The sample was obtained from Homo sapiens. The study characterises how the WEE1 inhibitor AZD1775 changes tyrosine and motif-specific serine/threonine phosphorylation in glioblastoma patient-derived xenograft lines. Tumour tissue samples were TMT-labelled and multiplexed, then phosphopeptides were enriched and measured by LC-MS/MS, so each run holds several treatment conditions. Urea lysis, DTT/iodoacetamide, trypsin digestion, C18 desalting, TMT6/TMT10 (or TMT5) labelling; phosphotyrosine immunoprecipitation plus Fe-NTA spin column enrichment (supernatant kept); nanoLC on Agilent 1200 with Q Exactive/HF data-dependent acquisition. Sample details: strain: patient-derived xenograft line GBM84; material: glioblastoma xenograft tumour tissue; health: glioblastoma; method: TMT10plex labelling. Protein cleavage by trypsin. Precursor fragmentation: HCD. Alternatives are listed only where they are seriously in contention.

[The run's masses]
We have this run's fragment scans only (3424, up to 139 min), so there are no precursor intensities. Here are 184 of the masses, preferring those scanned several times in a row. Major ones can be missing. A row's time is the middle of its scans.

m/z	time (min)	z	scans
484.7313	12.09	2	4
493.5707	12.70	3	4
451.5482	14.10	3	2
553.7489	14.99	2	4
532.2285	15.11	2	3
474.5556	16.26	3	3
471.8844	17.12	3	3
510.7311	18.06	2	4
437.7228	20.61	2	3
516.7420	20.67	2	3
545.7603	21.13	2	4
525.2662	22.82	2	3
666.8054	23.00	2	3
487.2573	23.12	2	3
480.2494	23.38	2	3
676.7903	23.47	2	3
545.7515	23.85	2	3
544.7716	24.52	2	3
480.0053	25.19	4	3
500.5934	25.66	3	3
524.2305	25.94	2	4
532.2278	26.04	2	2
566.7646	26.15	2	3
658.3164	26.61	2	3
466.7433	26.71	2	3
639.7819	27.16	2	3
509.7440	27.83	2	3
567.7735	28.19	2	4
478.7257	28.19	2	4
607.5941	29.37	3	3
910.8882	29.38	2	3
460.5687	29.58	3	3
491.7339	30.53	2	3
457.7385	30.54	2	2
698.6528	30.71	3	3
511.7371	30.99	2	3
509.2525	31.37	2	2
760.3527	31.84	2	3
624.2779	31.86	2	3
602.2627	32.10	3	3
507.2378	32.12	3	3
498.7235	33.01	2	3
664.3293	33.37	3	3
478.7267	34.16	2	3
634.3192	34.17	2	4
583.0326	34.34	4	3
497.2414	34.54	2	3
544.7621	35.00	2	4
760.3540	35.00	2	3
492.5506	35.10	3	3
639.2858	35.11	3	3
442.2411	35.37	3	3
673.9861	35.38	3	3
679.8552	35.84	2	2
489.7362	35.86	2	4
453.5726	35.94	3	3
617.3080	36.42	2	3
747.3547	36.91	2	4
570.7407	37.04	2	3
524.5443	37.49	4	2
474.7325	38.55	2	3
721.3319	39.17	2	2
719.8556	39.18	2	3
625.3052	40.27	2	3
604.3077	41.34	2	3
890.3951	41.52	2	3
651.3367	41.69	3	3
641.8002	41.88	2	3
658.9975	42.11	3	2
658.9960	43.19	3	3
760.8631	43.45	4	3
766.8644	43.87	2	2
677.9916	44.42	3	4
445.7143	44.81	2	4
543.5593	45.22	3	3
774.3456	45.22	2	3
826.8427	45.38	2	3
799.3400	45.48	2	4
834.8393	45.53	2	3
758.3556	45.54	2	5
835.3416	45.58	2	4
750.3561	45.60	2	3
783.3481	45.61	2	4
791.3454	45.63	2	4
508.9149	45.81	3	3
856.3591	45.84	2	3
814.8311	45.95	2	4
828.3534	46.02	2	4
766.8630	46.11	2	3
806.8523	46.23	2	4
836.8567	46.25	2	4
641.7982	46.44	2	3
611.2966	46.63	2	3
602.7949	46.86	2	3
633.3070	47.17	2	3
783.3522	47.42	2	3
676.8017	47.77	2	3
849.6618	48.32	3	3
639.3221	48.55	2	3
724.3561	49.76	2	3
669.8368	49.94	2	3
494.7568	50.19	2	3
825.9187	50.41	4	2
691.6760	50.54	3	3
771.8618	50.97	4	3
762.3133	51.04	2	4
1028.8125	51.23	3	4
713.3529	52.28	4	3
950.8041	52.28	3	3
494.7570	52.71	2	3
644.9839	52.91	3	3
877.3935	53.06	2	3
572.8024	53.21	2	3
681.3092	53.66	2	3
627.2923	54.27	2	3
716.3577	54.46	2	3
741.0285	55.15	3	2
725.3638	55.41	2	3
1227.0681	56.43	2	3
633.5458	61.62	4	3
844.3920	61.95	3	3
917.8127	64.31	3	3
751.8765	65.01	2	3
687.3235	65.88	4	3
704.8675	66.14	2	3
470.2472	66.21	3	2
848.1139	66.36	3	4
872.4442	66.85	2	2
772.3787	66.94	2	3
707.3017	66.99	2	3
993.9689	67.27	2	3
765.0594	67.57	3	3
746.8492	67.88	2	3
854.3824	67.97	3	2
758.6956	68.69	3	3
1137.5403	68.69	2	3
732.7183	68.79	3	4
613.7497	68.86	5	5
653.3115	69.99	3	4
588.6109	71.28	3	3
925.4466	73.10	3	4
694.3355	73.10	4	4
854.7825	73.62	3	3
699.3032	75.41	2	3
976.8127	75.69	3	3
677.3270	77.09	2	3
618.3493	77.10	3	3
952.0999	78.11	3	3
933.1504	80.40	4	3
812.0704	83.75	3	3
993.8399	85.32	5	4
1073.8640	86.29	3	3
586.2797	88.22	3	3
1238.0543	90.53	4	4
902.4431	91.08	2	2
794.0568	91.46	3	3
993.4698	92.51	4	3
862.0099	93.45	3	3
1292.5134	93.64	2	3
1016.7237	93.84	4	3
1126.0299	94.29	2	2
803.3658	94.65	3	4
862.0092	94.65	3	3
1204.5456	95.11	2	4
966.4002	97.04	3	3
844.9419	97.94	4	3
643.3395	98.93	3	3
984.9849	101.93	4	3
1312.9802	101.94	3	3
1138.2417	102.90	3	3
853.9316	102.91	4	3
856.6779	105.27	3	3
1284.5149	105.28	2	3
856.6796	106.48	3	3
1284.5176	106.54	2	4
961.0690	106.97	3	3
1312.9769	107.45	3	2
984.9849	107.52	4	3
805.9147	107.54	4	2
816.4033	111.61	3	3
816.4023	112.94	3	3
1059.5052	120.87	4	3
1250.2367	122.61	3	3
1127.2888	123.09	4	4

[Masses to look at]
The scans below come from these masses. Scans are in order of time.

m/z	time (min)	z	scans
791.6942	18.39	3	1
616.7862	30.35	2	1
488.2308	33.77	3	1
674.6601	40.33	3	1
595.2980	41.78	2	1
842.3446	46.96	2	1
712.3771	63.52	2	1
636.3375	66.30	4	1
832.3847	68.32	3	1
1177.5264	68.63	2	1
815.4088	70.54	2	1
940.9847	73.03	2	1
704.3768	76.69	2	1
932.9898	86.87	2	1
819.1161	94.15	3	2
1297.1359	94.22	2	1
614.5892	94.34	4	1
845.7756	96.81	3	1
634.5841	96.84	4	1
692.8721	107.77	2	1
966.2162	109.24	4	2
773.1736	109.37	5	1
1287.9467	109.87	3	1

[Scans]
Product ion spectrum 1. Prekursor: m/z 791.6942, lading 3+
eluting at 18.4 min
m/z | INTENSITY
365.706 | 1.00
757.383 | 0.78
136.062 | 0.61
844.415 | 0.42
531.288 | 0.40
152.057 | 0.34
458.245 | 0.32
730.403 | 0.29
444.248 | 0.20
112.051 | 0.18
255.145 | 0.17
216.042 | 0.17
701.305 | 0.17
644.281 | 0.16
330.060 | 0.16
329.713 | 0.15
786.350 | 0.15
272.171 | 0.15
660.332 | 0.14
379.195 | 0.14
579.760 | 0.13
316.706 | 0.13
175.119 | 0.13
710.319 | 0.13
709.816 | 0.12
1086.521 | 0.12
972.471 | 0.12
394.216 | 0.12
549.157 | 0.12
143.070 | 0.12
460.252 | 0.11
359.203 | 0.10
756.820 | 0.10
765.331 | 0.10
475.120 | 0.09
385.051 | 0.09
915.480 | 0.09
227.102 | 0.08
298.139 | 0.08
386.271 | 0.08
What each peak is: {"y1+": 175.119, "y2+": 272.171, "y3+": 359.203, "y4+": 460.252, "y5+": 531.288, "y6+": 660.332, "y7+": 757.383, "y7++": 379.195, "y8+": 844.415, "y9+": 972.471, "y10+": 1086.521, "b1+": 386.271, "b5+": 730.403, "b5++": 365.706, "b6++": 394.216, "b7+": 915.480, "b7++": 458.245, "b8++": 579.760, "b9++": 644.281, "b10++": 701.305, "b11++": 765.331, "y2-NH3+": 255.145, "b11-NH3++": 756.820, "internal PE": 227.102, "internal PEA": 298.139, "imm(Y(ph))": 216.042}
Peptide call: [+229.1629]-RAASDGQY[+79.9663]ENQSPEATSPR
Estimated confidence: 0.99

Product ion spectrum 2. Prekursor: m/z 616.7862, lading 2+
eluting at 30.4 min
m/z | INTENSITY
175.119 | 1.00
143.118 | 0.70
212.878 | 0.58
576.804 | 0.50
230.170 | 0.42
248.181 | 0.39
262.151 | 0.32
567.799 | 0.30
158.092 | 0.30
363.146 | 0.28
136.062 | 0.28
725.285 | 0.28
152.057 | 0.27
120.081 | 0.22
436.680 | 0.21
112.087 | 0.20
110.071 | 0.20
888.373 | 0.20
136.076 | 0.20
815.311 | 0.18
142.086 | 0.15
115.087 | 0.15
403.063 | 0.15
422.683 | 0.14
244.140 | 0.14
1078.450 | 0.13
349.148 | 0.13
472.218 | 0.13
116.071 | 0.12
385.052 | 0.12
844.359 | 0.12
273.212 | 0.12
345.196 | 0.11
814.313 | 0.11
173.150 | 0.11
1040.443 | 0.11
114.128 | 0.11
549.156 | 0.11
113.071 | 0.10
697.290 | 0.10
What each peak is: {"y1+": 175.119, "y2+": 262.151, "y6+": 888.373, "b1+": 345.196, "b3+": 725.285, "b4++": 436.680, "y1-NH3+": 158.092, "y2-H2O+": 244.140, "b6-H2O+": 1040.443, "a3+": 697.290, "prec-H3PO4++": 567.799, "imm(H)": 110.071, "imm(R-NH3)": 112.087, "imm(F)": 120.081, "imm(Y)": 136.076, "cleaved tag": 230.170}
Peptide call: [+229.1629]-DY[+79.9663]HFVSR
Estimated confidence: 0.99

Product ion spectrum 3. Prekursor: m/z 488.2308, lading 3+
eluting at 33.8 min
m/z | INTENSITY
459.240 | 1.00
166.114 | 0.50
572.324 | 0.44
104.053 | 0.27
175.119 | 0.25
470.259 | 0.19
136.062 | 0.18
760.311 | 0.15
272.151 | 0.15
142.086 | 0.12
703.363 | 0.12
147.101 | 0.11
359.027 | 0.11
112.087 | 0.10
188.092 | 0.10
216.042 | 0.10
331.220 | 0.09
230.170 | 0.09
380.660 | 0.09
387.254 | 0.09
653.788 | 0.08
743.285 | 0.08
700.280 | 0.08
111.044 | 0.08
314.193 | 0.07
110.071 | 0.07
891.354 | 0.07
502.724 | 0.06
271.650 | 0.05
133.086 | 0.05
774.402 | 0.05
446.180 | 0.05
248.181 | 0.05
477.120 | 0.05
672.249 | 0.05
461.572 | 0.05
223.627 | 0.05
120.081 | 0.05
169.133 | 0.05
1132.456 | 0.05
What each peak is: {"y1+": 175.119, "y2+": 331.220, "y2++": 166.114, "y3++": 223.627, "y5+": 760.311, "y5++": 380.660, "y6+": 891.354, "y6++": 446.180, "y7++": 502.724, "b3+": 459.240, "b4+": 572.324, "b5+": 703.363, "b6+": 774.402, "b8+": 1132.456, "y2-NH3+": 314.193, "y4-NH3+": 672.249, "y5-NH3+": 743.285, "imm(M)": 104.053, "imm(R-NH3)": 112.087, "imm(Y(ph))": 216.042, "cleaved tag": 230.170}
Peptide call: [+229.1629]-GGDLMAY[+79.9663]DRR
Estimated confidence: 0.99

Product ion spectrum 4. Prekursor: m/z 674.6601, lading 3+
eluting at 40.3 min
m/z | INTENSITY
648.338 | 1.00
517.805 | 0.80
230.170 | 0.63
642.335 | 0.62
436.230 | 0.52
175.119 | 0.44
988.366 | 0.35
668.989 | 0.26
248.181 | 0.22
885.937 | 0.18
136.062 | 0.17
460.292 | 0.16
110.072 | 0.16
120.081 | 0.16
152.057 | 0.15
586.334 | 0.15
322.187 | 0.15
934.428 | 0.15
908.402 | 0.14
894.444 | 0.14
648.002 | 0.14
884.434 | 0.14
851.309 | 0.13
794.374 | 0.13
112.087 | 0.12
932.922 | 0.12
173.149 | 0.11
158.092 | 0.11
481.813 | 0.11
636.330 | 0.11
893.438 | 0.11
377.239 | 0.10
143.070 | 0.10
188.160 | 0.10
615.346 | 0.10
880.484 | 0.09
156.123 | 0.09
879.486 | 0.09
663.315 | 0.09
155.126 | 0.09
What each peak is: {"y1+": 175.119, "y2+": 322.187, "y3+": 436.230, "y6+": 851.309, "y7+": 988.366, "b1+": 377.239, "b4++": 460.292, "b5++": 517.805, "b6++": 586.334, "y1-NH3+": 158.092, "prec-NH3+++": 668.989, "imm(H)": 110.072, "imm(R-NH3)": 112.087, "imm(F)": 120.081, "cleaved tag": 230.170}
Peptide call: [+229.1629]-FK[+229.1629]ANDHGY[+79.9663]DNFR
Estimated confidence: 0.99

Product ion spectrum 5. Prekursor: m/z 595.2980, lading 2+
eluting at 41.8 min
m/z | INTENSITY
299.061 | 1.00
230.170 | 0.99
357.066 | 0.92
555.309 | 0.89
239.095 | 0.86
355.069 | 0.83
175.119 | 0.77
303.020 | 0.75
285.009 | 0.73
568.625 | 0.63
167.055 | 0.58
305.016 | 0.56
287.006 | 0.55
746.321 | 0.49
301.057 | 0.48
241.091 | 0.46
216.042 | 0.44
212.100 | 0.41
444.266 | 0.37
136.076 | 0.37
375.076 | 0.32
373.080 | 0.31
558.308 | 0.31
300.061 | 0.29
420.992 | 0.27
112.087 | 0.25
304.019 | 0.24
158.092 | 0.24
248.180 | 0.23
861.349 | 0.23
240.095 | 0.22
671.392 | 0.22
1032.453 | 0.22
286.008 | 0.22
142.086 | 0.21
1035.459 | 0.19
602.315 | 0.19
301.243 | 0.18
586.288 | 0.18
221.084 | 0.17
What each peak is: {"y1+": 175.119, "y5+": 746.321, "y6+": 861.349, "b2+": 444.266, "b3+": 558.308, "b4+": 671.392, "y1-NH3+": 158.092, "a1+": 301.243, "prec-H2O++": 586.288, "imm(R-NH3)": 112.087, "imm(Y)": 136.076, "imm(Y(ph))": 216.042, "cleaved tag": 230.170}
Peptide call: [+229.1629]-VDNLTY[+79.9663]R
Estimated confidence: 0.99

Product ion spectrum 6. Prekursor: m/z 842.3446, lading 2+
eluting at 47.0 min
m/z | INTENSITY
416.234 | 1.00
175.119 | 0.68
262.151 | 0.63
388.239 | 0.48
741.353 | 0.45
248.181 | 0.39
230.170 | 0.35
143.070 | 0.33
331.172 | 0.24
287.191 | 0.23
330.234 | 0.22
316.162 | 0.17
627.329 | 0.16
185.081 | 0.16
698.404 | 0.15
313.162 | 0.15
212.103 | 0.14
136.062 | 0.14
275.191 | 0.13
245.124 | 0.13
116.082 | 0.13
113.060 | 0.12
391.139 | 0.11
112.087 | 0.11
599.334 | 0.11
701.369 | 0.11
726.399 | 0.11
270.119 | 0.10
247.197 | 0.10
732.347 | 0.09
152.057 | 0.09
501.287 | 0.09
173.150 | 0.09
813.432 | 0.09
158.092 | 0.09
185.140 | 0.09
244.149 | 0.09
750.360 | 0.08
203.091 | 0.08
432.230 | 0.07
What each peak is: none made
Peptide call: unknown

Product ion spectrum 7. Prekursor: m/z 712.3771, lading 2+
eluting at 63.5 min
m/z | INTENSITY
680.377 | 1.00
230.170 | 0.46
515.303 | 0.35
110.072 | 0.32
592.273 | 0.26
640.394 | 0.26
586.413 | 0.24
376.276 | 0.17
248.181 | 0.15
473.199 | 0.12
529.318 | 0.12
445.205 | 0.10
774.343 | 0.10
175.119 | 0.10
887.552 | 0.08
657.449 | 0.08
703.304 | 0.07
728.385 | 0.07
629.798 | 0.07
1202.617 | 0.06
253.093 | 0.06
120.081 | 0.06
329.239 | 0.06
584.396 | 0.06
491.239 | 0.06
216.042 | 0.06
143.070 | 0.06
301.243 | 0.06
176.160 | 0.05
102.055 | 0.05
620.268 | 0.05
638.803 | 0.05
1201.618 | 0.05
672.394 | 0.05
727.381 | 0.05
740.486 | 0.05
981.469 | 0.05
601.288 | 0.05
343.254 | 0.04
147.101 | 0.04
What each peak is: {"y1+": 376.276, "y3+": 586.413, "y4+": 657.449, "b1+": 473.199, "b2+": 620.268, "y5-CH4SO+": 740.486, "y6-CH4SO+": 887.552, "b3-CH4SO+": 703.304, "b4-CH4SO+": 774.343, "a1+": 445.205, "a2+": 592.273, "prec-CH4SO++": 680.377, "imm(F)": 120.081, "imm(Y(ph))": 216.042, "cleaved tag": 230.170}
Peptide call: [+229.1629]-Y[+79.9663]FM[+15.9949]APLK[+229.1629]
Estimated confidence: 0.99

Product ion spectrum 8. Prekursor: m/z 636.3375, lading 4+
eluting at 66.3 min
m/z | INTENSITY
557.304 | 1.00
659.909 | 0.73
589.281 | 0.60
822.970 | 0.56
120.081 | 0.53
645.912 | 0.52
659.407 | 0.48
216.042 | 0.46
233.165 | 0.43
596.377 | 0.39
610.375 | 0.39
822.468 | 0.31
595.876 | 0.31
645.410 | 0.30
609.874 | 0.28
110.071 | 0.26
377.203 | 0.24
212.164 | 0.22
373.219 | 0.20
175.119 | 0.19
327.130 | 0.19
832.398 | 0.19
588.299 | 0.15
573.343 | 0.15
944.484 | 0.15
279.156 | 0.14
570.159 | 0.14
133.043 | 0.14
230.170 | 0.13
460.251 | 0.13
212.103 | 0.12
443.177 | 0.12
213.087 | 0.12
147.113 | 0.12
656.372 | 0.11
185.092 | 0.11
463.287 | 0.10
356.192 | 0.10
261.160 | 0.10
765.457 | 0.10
What each peak is: {"y1+": 175.119, "y3+": 373.219, "y4+": 460.251, "y5+": 557.304, "y5++": 279.156, "y6+": 656.372, "b3+": 573.343, "b6++": 463.287, "b9++": 609.874, "b10++": 659.407, "b13++": 822.468, "y3-NH3+": 356.192, "internal PND": 327.130, "internal PNDY[+79.9663]": 570.159, "imm(Y(ph))": 216.042, "cleaved tag": 230.170, "b9++ isotope": 610.375, "b10++ isotope": 659.909, "b13++ isotope": 822.970}
Peptide call: [+229.1629]-TLEPVRPPVVPNDY[+79.9663]VPSPTR
Estimated confidence: 0.99

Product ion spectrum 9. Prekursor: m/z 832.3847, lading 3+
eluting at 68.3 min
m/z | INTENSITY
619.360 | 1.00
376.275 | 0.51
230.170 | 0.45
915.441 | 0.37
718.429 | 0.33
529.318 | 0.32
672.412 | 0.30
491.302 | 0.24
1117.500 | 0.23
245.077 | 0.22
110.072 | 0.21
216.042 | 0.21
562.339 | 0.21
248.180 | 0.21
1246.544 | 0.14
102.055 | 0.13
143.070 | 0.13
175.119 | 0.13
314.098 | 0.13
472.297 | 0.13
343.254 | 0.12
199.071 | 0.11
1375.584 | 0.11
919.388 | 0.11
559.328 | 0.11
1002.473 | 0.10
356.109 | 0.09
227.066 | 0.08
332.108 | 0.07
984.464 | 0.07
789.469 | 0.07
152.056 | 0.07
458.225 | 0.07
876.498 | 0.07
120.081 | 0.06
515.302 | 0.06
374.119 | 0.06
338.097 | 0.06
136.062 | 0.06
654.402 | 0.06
What each peak is: {"y1+": 376.275, "y2+": 491.302, "y3+": 562.339, "y4+": 619.360, "y5+": 718.429, "y6+": 789.469, "y7+": 876.498, "b1+": 343.254, "b2+": 472.297, "b3+": 559.328, "b4+": 672.412, "b5+": 915.441, "b6+": 1002.473, "b7+": 1117.500, "b8+": 1246.544, "b9+": 1375.584, "b4-H2O+": 654.402, "b6-H2O+": 984.464, "internal DE-H2O": 227.066, "internal DE": 245.077, "internal SDE-H2O": 314.098, "internal SDE": 332.108, "internal DEE-H2O": 356.109, "internal DEE": 374.119, "imm(E)": 102.055, "imm(Y(ph))": 216.042, "cleaved tag": 230.170}
Peptide call: [+229.1629]-LESLY[+79.9663]SDEEDESAVGADK[+229.1629]
Estimated confidence: 0.99

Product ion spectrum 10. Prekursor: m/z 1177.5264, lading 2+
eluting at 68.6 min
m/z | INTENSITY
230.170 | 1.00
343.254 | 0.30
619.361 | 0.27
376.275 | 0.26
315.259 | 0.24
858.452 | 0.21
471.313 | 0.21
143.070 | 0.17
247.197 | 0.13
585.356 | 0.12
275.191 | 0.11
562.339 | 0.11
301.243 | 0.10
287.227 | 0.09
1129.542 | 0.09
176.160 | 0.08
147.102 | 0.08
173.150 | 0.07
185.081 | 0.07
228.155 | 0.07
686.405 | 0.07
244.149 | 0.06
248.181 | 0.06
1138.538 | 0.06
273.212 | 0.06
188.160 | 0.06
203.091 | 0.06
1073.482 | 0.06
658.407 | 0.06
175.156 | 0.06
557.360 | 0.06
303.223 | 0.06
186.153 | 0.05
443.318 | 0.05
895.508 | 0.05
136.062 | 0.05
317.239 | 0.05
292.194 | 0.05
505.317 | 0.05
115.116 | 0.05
What each peak is: {"y1+": 376.275, "y2+": 505.317, "y3+": 562.339, "y4+": 619.361, "y6+": 895.508, "b1+": 343.254, "b2+": 471.313, "b3+": 585.356, "b4+": 686.405, "b6+": 858.452, "a1+": 315.259, "a2+": 443.318, "a3+": 557.360, "a4+": 658.407, "cleaved tag": 230.170}
Peptide call: [+229.1629]-IQNTGDY[+79.9663]Y[+79.9663]DLYGGEK[+229.1629]
Estimated confidence: 0.95

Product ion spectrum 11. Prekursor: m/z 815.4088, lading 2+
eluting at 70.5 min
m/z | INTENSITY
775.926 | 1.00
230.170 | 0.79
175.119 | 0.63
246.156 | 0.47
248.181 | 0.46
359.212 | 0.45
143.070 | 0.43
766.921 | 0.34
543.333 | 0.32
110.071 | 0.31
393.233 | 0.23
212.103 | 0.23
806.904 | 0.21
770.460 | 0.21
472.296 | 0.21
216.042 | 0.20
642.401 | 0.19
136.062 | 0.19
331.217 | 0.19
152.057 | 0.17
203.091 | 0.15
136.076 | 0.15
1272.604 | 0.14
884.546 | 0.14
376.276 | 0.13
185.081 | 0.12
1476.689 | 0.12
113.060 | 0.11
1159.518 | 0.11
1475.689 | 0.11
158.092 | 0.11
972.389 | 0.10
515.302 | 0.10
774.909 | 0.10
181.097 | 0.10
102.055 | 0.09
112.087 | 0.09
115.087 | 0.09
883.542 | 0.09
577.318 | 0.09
What each peak is: {"y1+": 175.119, "y2+": 246.156, "b1+": 359.212, "b2+": 472.296, "b3+": 543.333, "b4+": 642.401, "b5+": 770.460, "b6+": 883.542, "y1-NH3+": 158.092, "a1+": 331.217, "imm(E)": 102.055, "imm(R-NH3)": 112.087, "imm(Y)": 136.076, "imm(Y(ph))": 216.042, "cleaved tag": 230.170}
Peptide call: [+229.1629]-ELAVQIY[+79.9663]EEAR
Estimated confidence: 0.99

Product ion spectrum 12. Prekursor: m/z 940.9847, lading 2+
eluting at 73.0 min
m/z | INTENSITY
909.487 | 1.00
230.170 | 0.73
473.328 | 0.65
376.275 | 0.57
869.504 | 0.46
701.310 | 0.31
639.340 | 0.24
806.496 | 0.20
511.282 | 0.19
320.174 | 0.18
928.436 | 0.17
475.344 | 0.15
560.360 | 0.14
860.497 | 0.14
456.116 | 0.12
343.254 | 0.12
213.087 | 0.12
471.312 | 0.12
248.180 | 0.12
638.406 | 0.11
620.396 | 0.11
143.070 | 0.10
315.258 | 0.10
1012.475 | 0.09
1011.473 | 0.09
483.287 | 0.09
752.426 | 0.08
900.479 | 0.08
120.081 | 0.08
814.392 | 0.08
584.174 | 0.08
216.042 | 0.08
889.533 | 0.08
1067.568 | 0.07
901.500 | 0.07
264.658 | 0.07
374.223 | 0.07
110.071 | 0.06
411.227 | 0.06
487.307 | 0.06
What each peak is: {"y1+": 376.275, "y2+": 475.344, "y3+": 638.406, "y5+": 806.496, "y7+": 1067.568, "b1+": 343.254, "b3+": 701.310, "b4+": 814.392, "b5+": 928.436, "y3-H2O+": 620.396, "y6-CH4SO+": 889.533, "y9-H2O++": 639.340, "b6-CH4SO+": 1011.473, "a1+": 315.258, "imm(Y(ph))": 216.042, "cleaved tag": 230.170, "b6-CH4SO+ isotope": 1012.475}
Peptide call: [+229.1629]-LY[+79.9663]DLNM[+15.9949]PAYVK[+229.1629]
Estimated confidence: 0.99

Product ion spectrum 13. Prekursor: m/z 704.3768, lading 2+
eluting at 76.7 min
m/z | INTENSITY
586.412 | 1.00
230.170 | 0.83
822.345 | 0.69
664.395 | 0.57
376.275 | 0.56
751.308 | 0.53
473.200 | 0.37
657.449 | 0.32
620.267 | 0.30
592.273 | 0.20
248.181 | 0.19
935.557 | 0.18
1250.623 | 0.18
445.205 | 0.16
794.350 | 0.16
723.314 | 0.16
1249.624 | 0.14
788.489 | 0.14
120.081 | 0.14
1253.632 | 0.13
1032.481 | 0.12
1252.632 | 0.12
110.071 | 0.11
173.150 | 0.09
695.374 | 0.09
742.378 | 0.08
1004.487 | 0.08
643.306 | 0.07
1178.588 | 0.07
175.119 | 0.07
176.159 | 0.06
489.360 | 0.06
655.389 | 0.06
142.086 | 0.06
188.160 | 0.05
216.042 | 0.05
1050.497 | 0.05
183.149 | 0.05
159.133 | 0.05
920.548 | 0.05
Relative to scan 7, the neutral mass is about 16.00 Da lighter. The peaks in common include scan 7's b1+, b2+, y1+, y3+ and y4+.
What each peak is: {"y1+": 376.275, "y2+": 489.360, "y3+": 586.412, "y4+": 657.449, "y5+": 788.489, "y6+": 935.557, "b1+": 473.200, "b2+": 620.267, "b3+": 751.308, "b4+": 822.345, "b6+": 1032.481, "a1+": 445.205, "a2+": 592.273, "a3+": 723.314, "a4+": 794.350, "a6+": 1004.487, "prec-H3PO4++": 655.389, "prec-H2O++": 695.374, "imm(F)": 120.081, "imm(Y(ph))": 216.042, "cleaved tag": 230.170}
Peptide call: [+229.1629]-Y[+79.9663]FMAPLK[+229.1629]
Estimated confidence: 0.99

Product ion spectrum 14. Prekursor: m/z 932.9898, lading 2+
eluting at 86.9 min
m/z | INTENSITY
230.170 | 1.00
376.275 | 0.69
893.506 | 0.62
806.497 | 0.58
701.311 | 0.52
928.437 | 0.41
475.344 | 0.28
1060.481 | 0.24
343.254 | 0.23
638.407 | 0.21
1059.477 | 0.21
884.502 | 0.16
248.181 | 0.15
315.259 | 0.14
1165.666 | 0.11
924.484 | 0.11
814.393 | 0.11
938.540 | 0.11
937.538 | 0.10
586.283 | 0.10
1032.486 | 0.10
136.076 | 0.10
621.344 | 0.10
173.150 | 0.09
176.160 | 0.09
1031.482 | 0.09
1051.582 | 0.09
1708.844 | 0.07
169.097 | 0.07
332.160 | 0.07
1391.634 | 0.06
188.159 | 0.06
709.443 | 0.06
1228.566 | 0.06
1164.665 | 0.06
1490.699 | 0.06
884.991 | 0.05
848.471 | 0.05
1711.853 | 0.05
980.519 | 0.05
Compared with scan 12, this peptide measures about 15.99 Da lighter. The peaks in common include that scan's b1+, b3+, b4+, b5+, y1+, y2+, y3+ and y5+. Moved by the same mass: that scan's y7+ to 1051.582.
What each peak is: {"y1+": 376.275, "y2+": 475.344, "y3+": 638.407, "y4+": 709.443, "y5+": 806.497, "y6+": 937.538, "y7+": 1051.582, "y8+": 1164.665, "b1+": 343.254, "b2+": 586.283, "b3+": 701.311, "b4+": 814.393, "b5+": 928.437, "b6+": 1059.477, "a1+": 315.259, "a6+": 1031.482, "internal PA": 169.097, "internal PAY": 332.160, "imm(Y)": 136.076, "cleaved tag": 230.170, "y6+ isotope": 938.540, "a6+ isotope": 1032.486, "b6+ isotope": 1060.481}
Peptide call: [+229.1629]-LY[+79.9663]DLNMPAYVK[+229.1629]
Estimated confidence: 0.99

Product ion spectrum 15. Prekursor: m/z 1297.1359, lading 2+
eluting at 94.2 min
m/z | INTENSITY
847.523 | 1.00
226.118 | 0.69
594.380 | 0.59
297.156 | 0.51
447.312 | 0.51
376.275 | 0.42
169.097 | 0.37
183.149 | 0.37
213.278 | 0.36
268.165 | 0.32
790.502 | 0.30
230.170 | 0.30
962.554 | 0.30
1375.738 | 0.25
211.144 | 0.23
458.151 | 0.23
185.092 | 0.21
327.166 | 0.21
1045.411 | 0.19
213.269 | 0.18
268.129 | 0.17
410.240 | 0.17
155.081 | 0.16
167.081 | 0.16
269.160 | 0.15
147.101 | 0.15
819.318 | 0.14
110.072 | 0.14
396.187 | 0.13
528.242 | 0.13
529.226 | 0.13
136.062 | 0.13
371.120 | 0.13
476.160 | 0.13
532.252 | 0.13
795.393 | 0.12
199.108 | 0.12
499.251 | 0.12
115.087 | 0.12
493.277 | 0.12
What each peak is: none made
Peptide call: unassigned

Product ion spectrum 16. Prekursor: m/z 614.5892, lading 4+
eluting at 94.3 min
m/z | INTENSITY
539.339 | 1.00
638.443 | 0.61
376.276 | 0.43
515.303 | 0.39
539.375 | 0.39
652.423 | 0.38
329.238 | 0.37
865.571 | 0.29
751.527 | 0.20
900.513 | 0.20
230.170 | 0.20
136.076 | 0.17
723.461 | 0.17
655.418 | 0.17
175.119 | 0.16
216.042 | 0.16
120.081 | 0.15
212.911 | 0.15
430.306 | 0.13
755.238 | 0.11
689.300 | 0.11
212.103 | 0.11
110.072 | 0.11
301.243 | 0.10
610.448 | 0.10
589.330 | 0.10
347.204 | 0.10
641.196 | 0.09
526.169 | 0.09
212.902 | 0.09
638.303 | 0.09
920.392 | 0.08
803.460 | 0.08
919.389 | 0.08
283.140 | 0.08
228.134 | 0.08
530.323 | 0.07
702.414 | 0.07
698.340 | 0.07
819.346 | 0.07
What each peak is: {"y1+": 376.276, "y2+": 539.339, "y3+": 652.423, "y4+": 723.461, "b1+": 329.238, "b3+": 539.375, "b4+": 638.443, "b5+": 751.527, "b6+": 865.571, "a1+": 301.243, "a4+": 610.448, "internal NP": 212.103, "internal IN": 228.134, "internal PNA": 283.140, "internal PNAY[+79.9663]": 526.169, "internal PNAY[+79.9663]D": 641.196, "internal PNAY[+79.9663]DN": 755.238, "imm(Y)": 136.076, "imm(Y(ph))": 216.042, "cleaved tag": 230.170}
Peptide call: [+229.1629]-VPIVINPNAY[+79.9663]DNLAIYK[+229.1629]
Estimated confidence: 0.99

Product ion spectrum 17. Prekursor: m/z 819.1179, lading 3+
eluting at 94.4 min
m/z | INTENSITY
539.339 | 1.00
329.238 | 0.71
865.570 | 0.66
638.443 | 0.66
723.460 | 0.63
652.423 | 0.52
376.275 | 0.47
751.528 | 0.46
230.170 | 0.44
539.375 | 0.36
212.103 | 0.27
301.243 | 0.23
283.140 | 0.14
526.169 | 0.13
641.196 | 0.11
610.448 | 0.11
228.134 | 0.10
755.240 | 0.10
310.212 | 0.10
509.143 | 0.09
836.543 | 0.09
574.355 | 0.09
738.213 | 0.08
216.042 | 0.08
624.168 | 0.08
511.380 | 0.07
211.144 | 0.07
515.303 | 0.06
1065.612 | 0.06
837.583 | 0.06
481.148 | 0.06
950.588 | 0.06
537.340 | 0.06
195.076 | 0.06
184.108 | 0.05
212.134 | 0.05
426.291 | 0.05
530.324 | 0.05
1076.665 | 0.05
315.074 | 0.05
The same neutral mass as scan 16, in a different charge state and at about the same time. Recurring here: scan 16's b3+, b4+, b5+, b6+, y1+, y2+, y3+ and y4+.
What each peak is: {"y1+": 376.275, "y2+": 539.339, "y3+": 652.423, "y4+": 723.460, "y5+": 836.543, "y6+": 950.588, "y7+": 1065.612, "b1+": 329.238, "b2+": 426.291, "b3+": 539.375, "b4+": 638.443, "b5+": 751.528, "b6+": 865.570, "b8+": 1076.665, "a1+": 301.243, "a3+": 511.380, "a4+": 610.448, "internal NP-CO": 184.108, "internal PI": 211.144, "internal NP": 212.103, "internal IN": 228.134, "internal PNA": 283.140, "internal PIV": 310.212, "internal AY[+79.9663]": 315.074, "internal PNAY[+79.9663]": 526.169, "internal PIVIN": 537.340, "internal PNAY[+79.9663]D": 641.196, "internal PNAY[+79.9663]DN": 755.240, "imm(Y(ph))": 216.042, "cleaved tag": 230.170}
Peptide call: [+229.1629]-VPIVINPNAY[+79.9663]DNLAIYK[+229.1629]
Estimated confidence: 0.99

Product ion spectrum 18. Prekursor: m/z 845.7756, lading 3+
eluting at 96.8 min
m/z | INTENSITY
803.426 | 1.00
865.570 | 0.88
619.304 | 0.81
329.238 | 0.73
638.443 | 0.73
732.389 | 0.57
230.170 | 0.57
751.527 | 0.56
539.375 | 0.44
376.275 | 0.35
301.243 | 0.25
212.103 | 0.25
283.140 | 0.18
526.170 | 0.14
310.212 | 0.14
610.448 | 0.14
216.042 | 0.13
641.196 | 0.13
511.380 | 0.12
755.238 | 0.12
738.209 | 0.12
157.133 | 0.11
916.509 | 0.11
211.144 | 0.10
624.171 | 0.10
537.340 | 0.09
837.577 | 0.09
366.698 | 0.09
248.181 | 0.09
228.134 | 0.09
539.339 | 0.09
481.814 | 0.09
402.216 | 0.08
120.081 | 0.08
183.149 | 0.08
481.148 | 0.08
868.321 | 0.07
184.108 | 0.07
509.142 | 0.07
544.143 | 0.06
Compared with scan 17, this peptide measures about 79.97 Da heavier. Recurring here: that scan's b1+, b3+, b4+, b5+, b6+ and y1+. Moved by the same mass: that scan's y2+ to 619.304, y3+ to 732.389, y4+ to 803.426, y5+ to 916.509.
What each peak is: {"y1+": 376.275, "y2+": 619.304, "y3+": 732.389, "y3++": 366.698, "y4+": 803.426, "y4++": 402.216, "y5+": 916.509, "b1+": 329.238, "b3+": 539.375, "b4+": 638.443, "b5+": 751.527, "b6+": 865.570, "a1+": 301.243, "a3+": 511.380, "a4+": 610.448, "a6+": 837.577, "internal PI-CO": 183.149, "internal NP-CO": 184.108, "internal PI": 211.144, "internal NP": 212.103, "internal IN": 228.134, "internal PNA": 283.140, "internal PIV": 310.212, "internal PNAY[+79.9663]": 526.170, "internal PIVIN": 537.340, "internal NAY[+79.9663]D": 544.143, "internal PNAY[+79.9663]D": 641.196, "internal PNAY[+79.9663]DN": 755.238, "imm(Y(ph))": 216.042, "cleaved tag": 230.170}
Peptide call: [+229.1629]-VPIVINPNAY[+79.9663]DNLAIY[+79.9663]K[+229.1629]
Estimated confidence: 0.99

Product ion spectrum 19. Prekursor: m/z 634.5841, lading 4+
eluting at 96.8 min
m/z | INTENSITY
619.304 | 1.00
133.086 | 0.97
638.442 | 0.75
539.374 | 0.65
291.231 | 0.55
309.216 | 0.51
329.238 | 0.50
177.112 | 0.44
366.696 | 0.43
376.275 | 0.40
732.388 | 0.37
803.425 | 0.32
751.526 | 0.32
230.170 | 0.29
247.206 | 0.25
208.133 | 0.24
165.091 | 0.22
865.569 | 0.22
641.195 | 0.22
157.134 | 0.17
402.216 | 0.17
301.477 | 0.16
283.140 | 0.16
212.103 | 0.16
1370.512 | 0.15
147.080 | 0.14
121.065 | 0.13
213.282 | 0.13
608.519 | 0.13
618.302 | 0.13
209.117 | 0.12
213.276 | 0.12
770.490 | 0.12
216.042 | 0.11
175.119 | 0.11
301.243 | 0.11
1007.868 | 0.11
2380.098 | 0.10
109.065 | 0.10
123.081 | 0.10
The same neutral mass as scan 18, at another charge and at about the same time. Shared peaks include that scan's b5+, b6+, y1+, y2+, y3+, y3++, y4+ and y4++.
What each peak is: {"y1+": 376.275, "y2+": 619.304, "y3+": 732.388, "y3++": 366.696, "y4+": 803.425, "y4++": 402.216, "b1+": 329.238, "b3+": 539.374, "b4+": 638.442, "b5+": 751.526, "b6+": 865.569, "a1+": 301.243, "internal NP": 212.103, "internal PNA": 283.140, "internal PNAY[+79.9663]D": 641.195, "imm(Y(ph))": 216.042, "cleaved tag": 230.170}
Peptide call: [+229.1629]-VPIVINPNAY[+79.9663]DNLAIY[+79.9663]K[+229.1629]
Estimated confidence: 0.99

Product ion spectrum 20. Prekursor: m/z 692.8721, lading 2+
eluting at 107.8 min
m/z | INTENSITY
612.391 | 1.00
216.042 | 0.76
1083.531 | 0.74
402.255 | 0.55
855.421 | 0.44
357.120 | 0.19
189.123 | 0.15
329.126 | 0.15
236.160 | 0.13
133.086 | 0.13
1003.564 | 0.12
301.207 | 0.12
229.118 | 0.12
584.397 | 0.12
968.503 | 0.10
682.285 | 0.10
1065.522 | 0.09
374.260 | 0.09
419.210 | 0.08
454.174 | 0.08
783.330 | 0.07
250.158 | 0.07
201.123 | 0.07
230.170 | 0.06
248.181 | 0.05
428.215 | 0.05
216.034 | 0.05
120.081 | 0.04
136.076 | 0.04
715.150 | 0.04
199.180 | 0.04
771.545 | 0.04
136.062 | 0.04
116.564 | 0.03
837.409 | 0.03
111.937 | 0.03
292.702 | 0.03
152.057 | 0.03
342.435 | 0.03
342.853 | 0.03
What each peak is: {"y2+": 189.123, "b1+": 301.207, "b2+": 402.255, "b4+": 612.391, "b5+": 855.421, "b6+": 968.503, "b7+": 1083.531, "b5-H2O+": 837.409, "b7-H2O+": 1065.522, "a2+": 374.260, "a4+": 584.397, "internal LD-CO": 201.123, "internal LD": 229.118, "internal IY[+79.9663]-CO": 329.126, "internal IY[+79.9663]": 357.120, "internal PIY[+79.9663]": 454.174, "internal PIY[+79.9663]LD": 682.285, "imm(Y)": 136.076, "imm(Y(ph))": 216.042, "cleaved tag": 230.170}
Peptide call: [+229.1629]-ATPIY[+79.9663]LDILG
Estimated confidence: 0.99

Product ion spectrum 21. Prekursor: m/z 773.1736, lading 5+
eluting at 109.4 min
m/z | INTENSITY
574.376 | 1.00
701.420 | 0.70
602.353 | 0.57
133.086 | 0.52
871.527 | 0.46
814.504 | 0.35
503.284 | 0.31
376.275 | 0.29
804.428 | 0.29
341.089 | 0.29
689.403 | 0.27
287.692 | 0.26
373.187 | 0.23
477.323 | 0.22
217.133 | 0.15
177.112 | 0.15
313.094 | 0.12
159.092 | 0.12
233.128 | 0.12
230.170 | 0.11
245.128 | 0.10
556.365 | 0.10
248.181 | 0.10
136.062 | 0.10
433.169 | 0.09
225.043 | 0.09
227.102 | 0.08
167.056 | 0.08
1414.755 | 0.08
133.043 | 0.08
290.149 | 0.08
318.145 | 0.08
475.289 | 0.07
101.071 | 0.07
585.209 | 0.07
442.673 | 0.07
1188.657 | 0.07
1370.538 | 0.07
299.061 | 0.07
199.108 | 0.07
What each peak is: {"y1+": 376.275, "y2+": 477.323, "y3+": 574.376, "y3++": 287.692, "y4+": 689.403, "y5+": 804.428, "b2+": 503.284, "b3+": 602.353, "b4+": 701.420, "b5+": 814.504, "b6+": 871.527, "b9+": 1188.657, "b11+": 1414.755, "y3-H2O+": 556.365, "a2+": 475.289, "internal PT": 199.108, "internal PF-CO": 217.133, "internal PE": 227.102, "internal PF": 245.128, "internal PY[+79.9663]-CO": 313.094, "internal GPY": 318.145, "internal PY[+79.9663]": 341.089, "internal PFQ": 373.187, "internal PY[+79.9663]PF": 585.209, "imm(Q)": 101.071, "imm(C(cam))": 133.043, "imm(W)": 159.092, "cleaved tag": 230.170}
Peptide call: [+229.1629]-LC[+57.0215]VVLGPYGPEWQENPY[+79.9663]PFQC[+57.0215]TIDDPTK[+229.1629]
Estimated confidence: 0.80
Next best: [+229.1629]-LC[+57.0215]VVLGPYGPEWQENPYPFQC[+57.0215]T[+79.9663]IDDPTK[+229.1629] [0.10]
The site of the modification is ambiguous.

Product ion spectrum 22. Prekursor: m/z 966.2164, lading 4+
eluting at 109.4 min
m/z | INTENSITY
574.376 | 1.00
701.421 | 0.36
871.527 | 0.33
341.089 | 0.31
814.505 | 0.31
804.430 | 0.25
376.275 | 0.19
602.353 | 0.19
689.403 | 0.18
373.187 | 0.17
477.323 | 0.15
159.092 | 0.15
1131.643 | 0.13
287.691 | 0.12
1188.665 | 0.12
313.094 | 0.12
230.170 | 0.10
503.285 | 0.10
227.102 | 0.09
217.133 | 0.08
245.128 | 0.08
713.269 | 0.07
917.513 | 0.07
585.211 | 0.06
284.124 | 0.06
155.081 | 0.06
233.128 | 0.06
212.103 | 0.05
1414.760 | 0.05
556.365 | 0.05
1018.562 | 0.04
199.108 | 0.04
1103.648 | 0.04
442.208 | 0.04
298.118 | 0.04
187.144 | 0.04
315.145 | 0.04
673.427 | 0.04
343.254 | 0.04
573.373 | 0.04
What each peak is: {"y1+": 376.275, "y2+": 477.323, "y3+": 574.376, "y3++": 287.691, "y4+": 689.403, "y5+": 804.430, "y6+": 917.513, "y7+": 1018.562, "b1+": 343.254, "b2+": 503.285, "b3+": 602.353, "b4+": 701.421, "b5+": 814.505, "b6+": 871.527, "b8+": 1131.643, "b9+": 1188.665, "b11+": 1414.760, "y3-H2O+": 556.365, "a4+": 673.427, "a8+": 1103.648, "internal GP": 155.081, "internal PT": 199.108, "internal NP": 212.103, "internal PF-CO": 217.133, "internal PE": 227.102, "internal PF": 245.128, "internal GPE": 284.124, "internal PY[+79.9663]-CO": 313.094, "internal WQ": 315.145, "internal PY[+79.9663]": 341.089, "internal PFQ": 373.187, "internal PY[+79.9663]PF": 585.211, "internal PY[+79.9663]PFQ": 713.269, "imm(W)": 159.092, "cleaved tag": 230.170}
Peptide call: [+229.1629]-LC[+57.0215]VVLGPYGPEWQENPY[+79.9663]PFQC[+57.0215]TIDDPTK[+229.1629]
Estimated confidence: 0.98

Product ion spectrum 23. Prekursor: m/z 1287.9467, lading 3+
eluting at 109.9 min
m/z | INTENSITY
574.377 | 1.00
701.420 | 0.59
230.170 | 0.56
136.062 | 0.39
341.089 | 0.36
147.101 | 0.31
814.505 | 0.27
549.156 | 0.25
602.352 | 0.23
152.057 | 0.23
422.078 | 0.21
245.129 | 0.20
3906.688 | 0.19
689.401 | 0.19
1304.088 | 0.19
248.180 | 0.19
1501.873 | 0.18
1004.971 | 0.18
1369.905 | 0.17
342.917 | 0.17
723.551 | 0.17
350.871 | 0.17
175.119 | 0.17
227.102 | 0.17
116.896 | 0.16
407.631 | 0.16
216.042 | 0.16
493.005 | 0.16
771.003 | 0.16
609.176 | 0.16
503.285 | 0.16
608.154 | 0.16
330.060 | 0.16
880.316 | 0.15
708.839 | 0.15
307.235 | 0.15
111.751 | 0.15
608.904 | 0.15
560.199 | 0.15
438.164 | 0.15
What each peak is: {"y3+": 574.377, "y4+": 689.401, "b2+": 503.285, "b3+": 602.352, "b4+": 701.420, "b5+": 814.505, "imm(Y(ph))": 216.042, "cleaved tag": 230.170}
Peptide call: [+229.1629]-LC[+57.0215]VVLGPY[+79.9663]GPEWQENPYPFQC[+57.0215]TIDDPTK[+229.1629]
Estimated confidence: 0.50
Next best: [+229.1629]-LC[+57.0215]VVLGPYGPEWQENPY[+79.9663]PFQC[+57.0215]TIDDPTK[+229.1629] [0.10]; another sequence or form [0.40]
The site of the modification is ambiguous.

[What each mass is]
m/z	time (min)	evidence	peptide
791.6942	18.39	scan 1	[+229.1629]-RAASDGQY[+79.9663]ENQSPEATSPR
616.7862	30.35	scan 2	[+229.1629]-DY[+79.9663]HFVSR
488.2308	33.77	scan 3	[+229.1629]-GGDLMAY[+79.9663]DRR
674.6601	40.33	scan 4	[+229.1629]-FK[+229.1629]ANDHGY[+79.9663]DNFR
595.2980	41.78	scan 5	[+229.1629]-VDNLTY[+79.9663]R
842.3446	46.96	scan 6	unassigned
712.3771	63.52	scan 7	[+229.1629]-Y[+79.9663]FM[+15.9949]APLK[+229.1629]
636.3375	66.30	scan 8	[+229.1629]-TLEPVRPPVVPNDY[+79.9663]VPSPTR
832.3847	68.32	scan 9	[+229.1629]-LESLY[+79.9663]SDEEDESAVGADK[+229.1629]
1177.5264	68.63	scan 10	[+229.1629]-IQNTGDY[+79.9663]Y[+79.9663]DLYGGEK[+229.1629]
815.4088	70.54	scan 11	[+229.1629]-ELAVQIY[+79.9663]EEAR
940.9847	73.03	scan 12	[+229.1629]-LY[+79.9663]DLNM[+15.9949]PAYVK[+229.1629]
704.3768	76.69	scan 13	[+229.1629]-Y[+79.9663]FMAPLK[+229.1629]
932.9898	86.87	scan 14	[+229.1629]-LY[+79.9663]DLNMPAYVK[+229.1629]
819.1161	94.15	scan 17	[+229.1629]-VPIVINPNAY[+79.9663]DNLAIYK[+229.1629]
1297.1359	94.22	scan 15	unassigned
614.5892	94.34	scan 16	[+229.1629]-VPIVINPNAY[+79.9663]DNLAIYK[+229.1629]
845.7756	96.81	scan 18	[+229.1629]-VPIVINPNAY[+79.9663]DNLAIY[+79.9663]K[+229.1629]
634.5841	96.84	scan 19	[+229.1629]-VPIVINPNAY[+79.9663]DNLAIY[+79.9663]K[+229.1629]
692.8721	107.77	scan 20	[+229.1629]-ATPIY[+79.9663]LDILG
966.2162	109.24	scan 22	[+229.1629]-LC[+57.0215]VVLGPYGPEWQENPY[+79.9663]PFQC[+57.0215]TIDDPTK[+229.1629]
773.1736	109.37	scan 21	[+229.1629]-LC[+57.0215]VVLGPYGPEWQENPY[+79.9663]PFQC[+57.0215]TIDDPTK[+229.1629] (site uncertain)
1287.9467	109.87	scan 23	[+229.1629]-LC[+57.0215]VVLGPY[+79.9663]GPEWQENPYPFQC[+57.0215]TIDDPTK[+229.1629] (only a guess)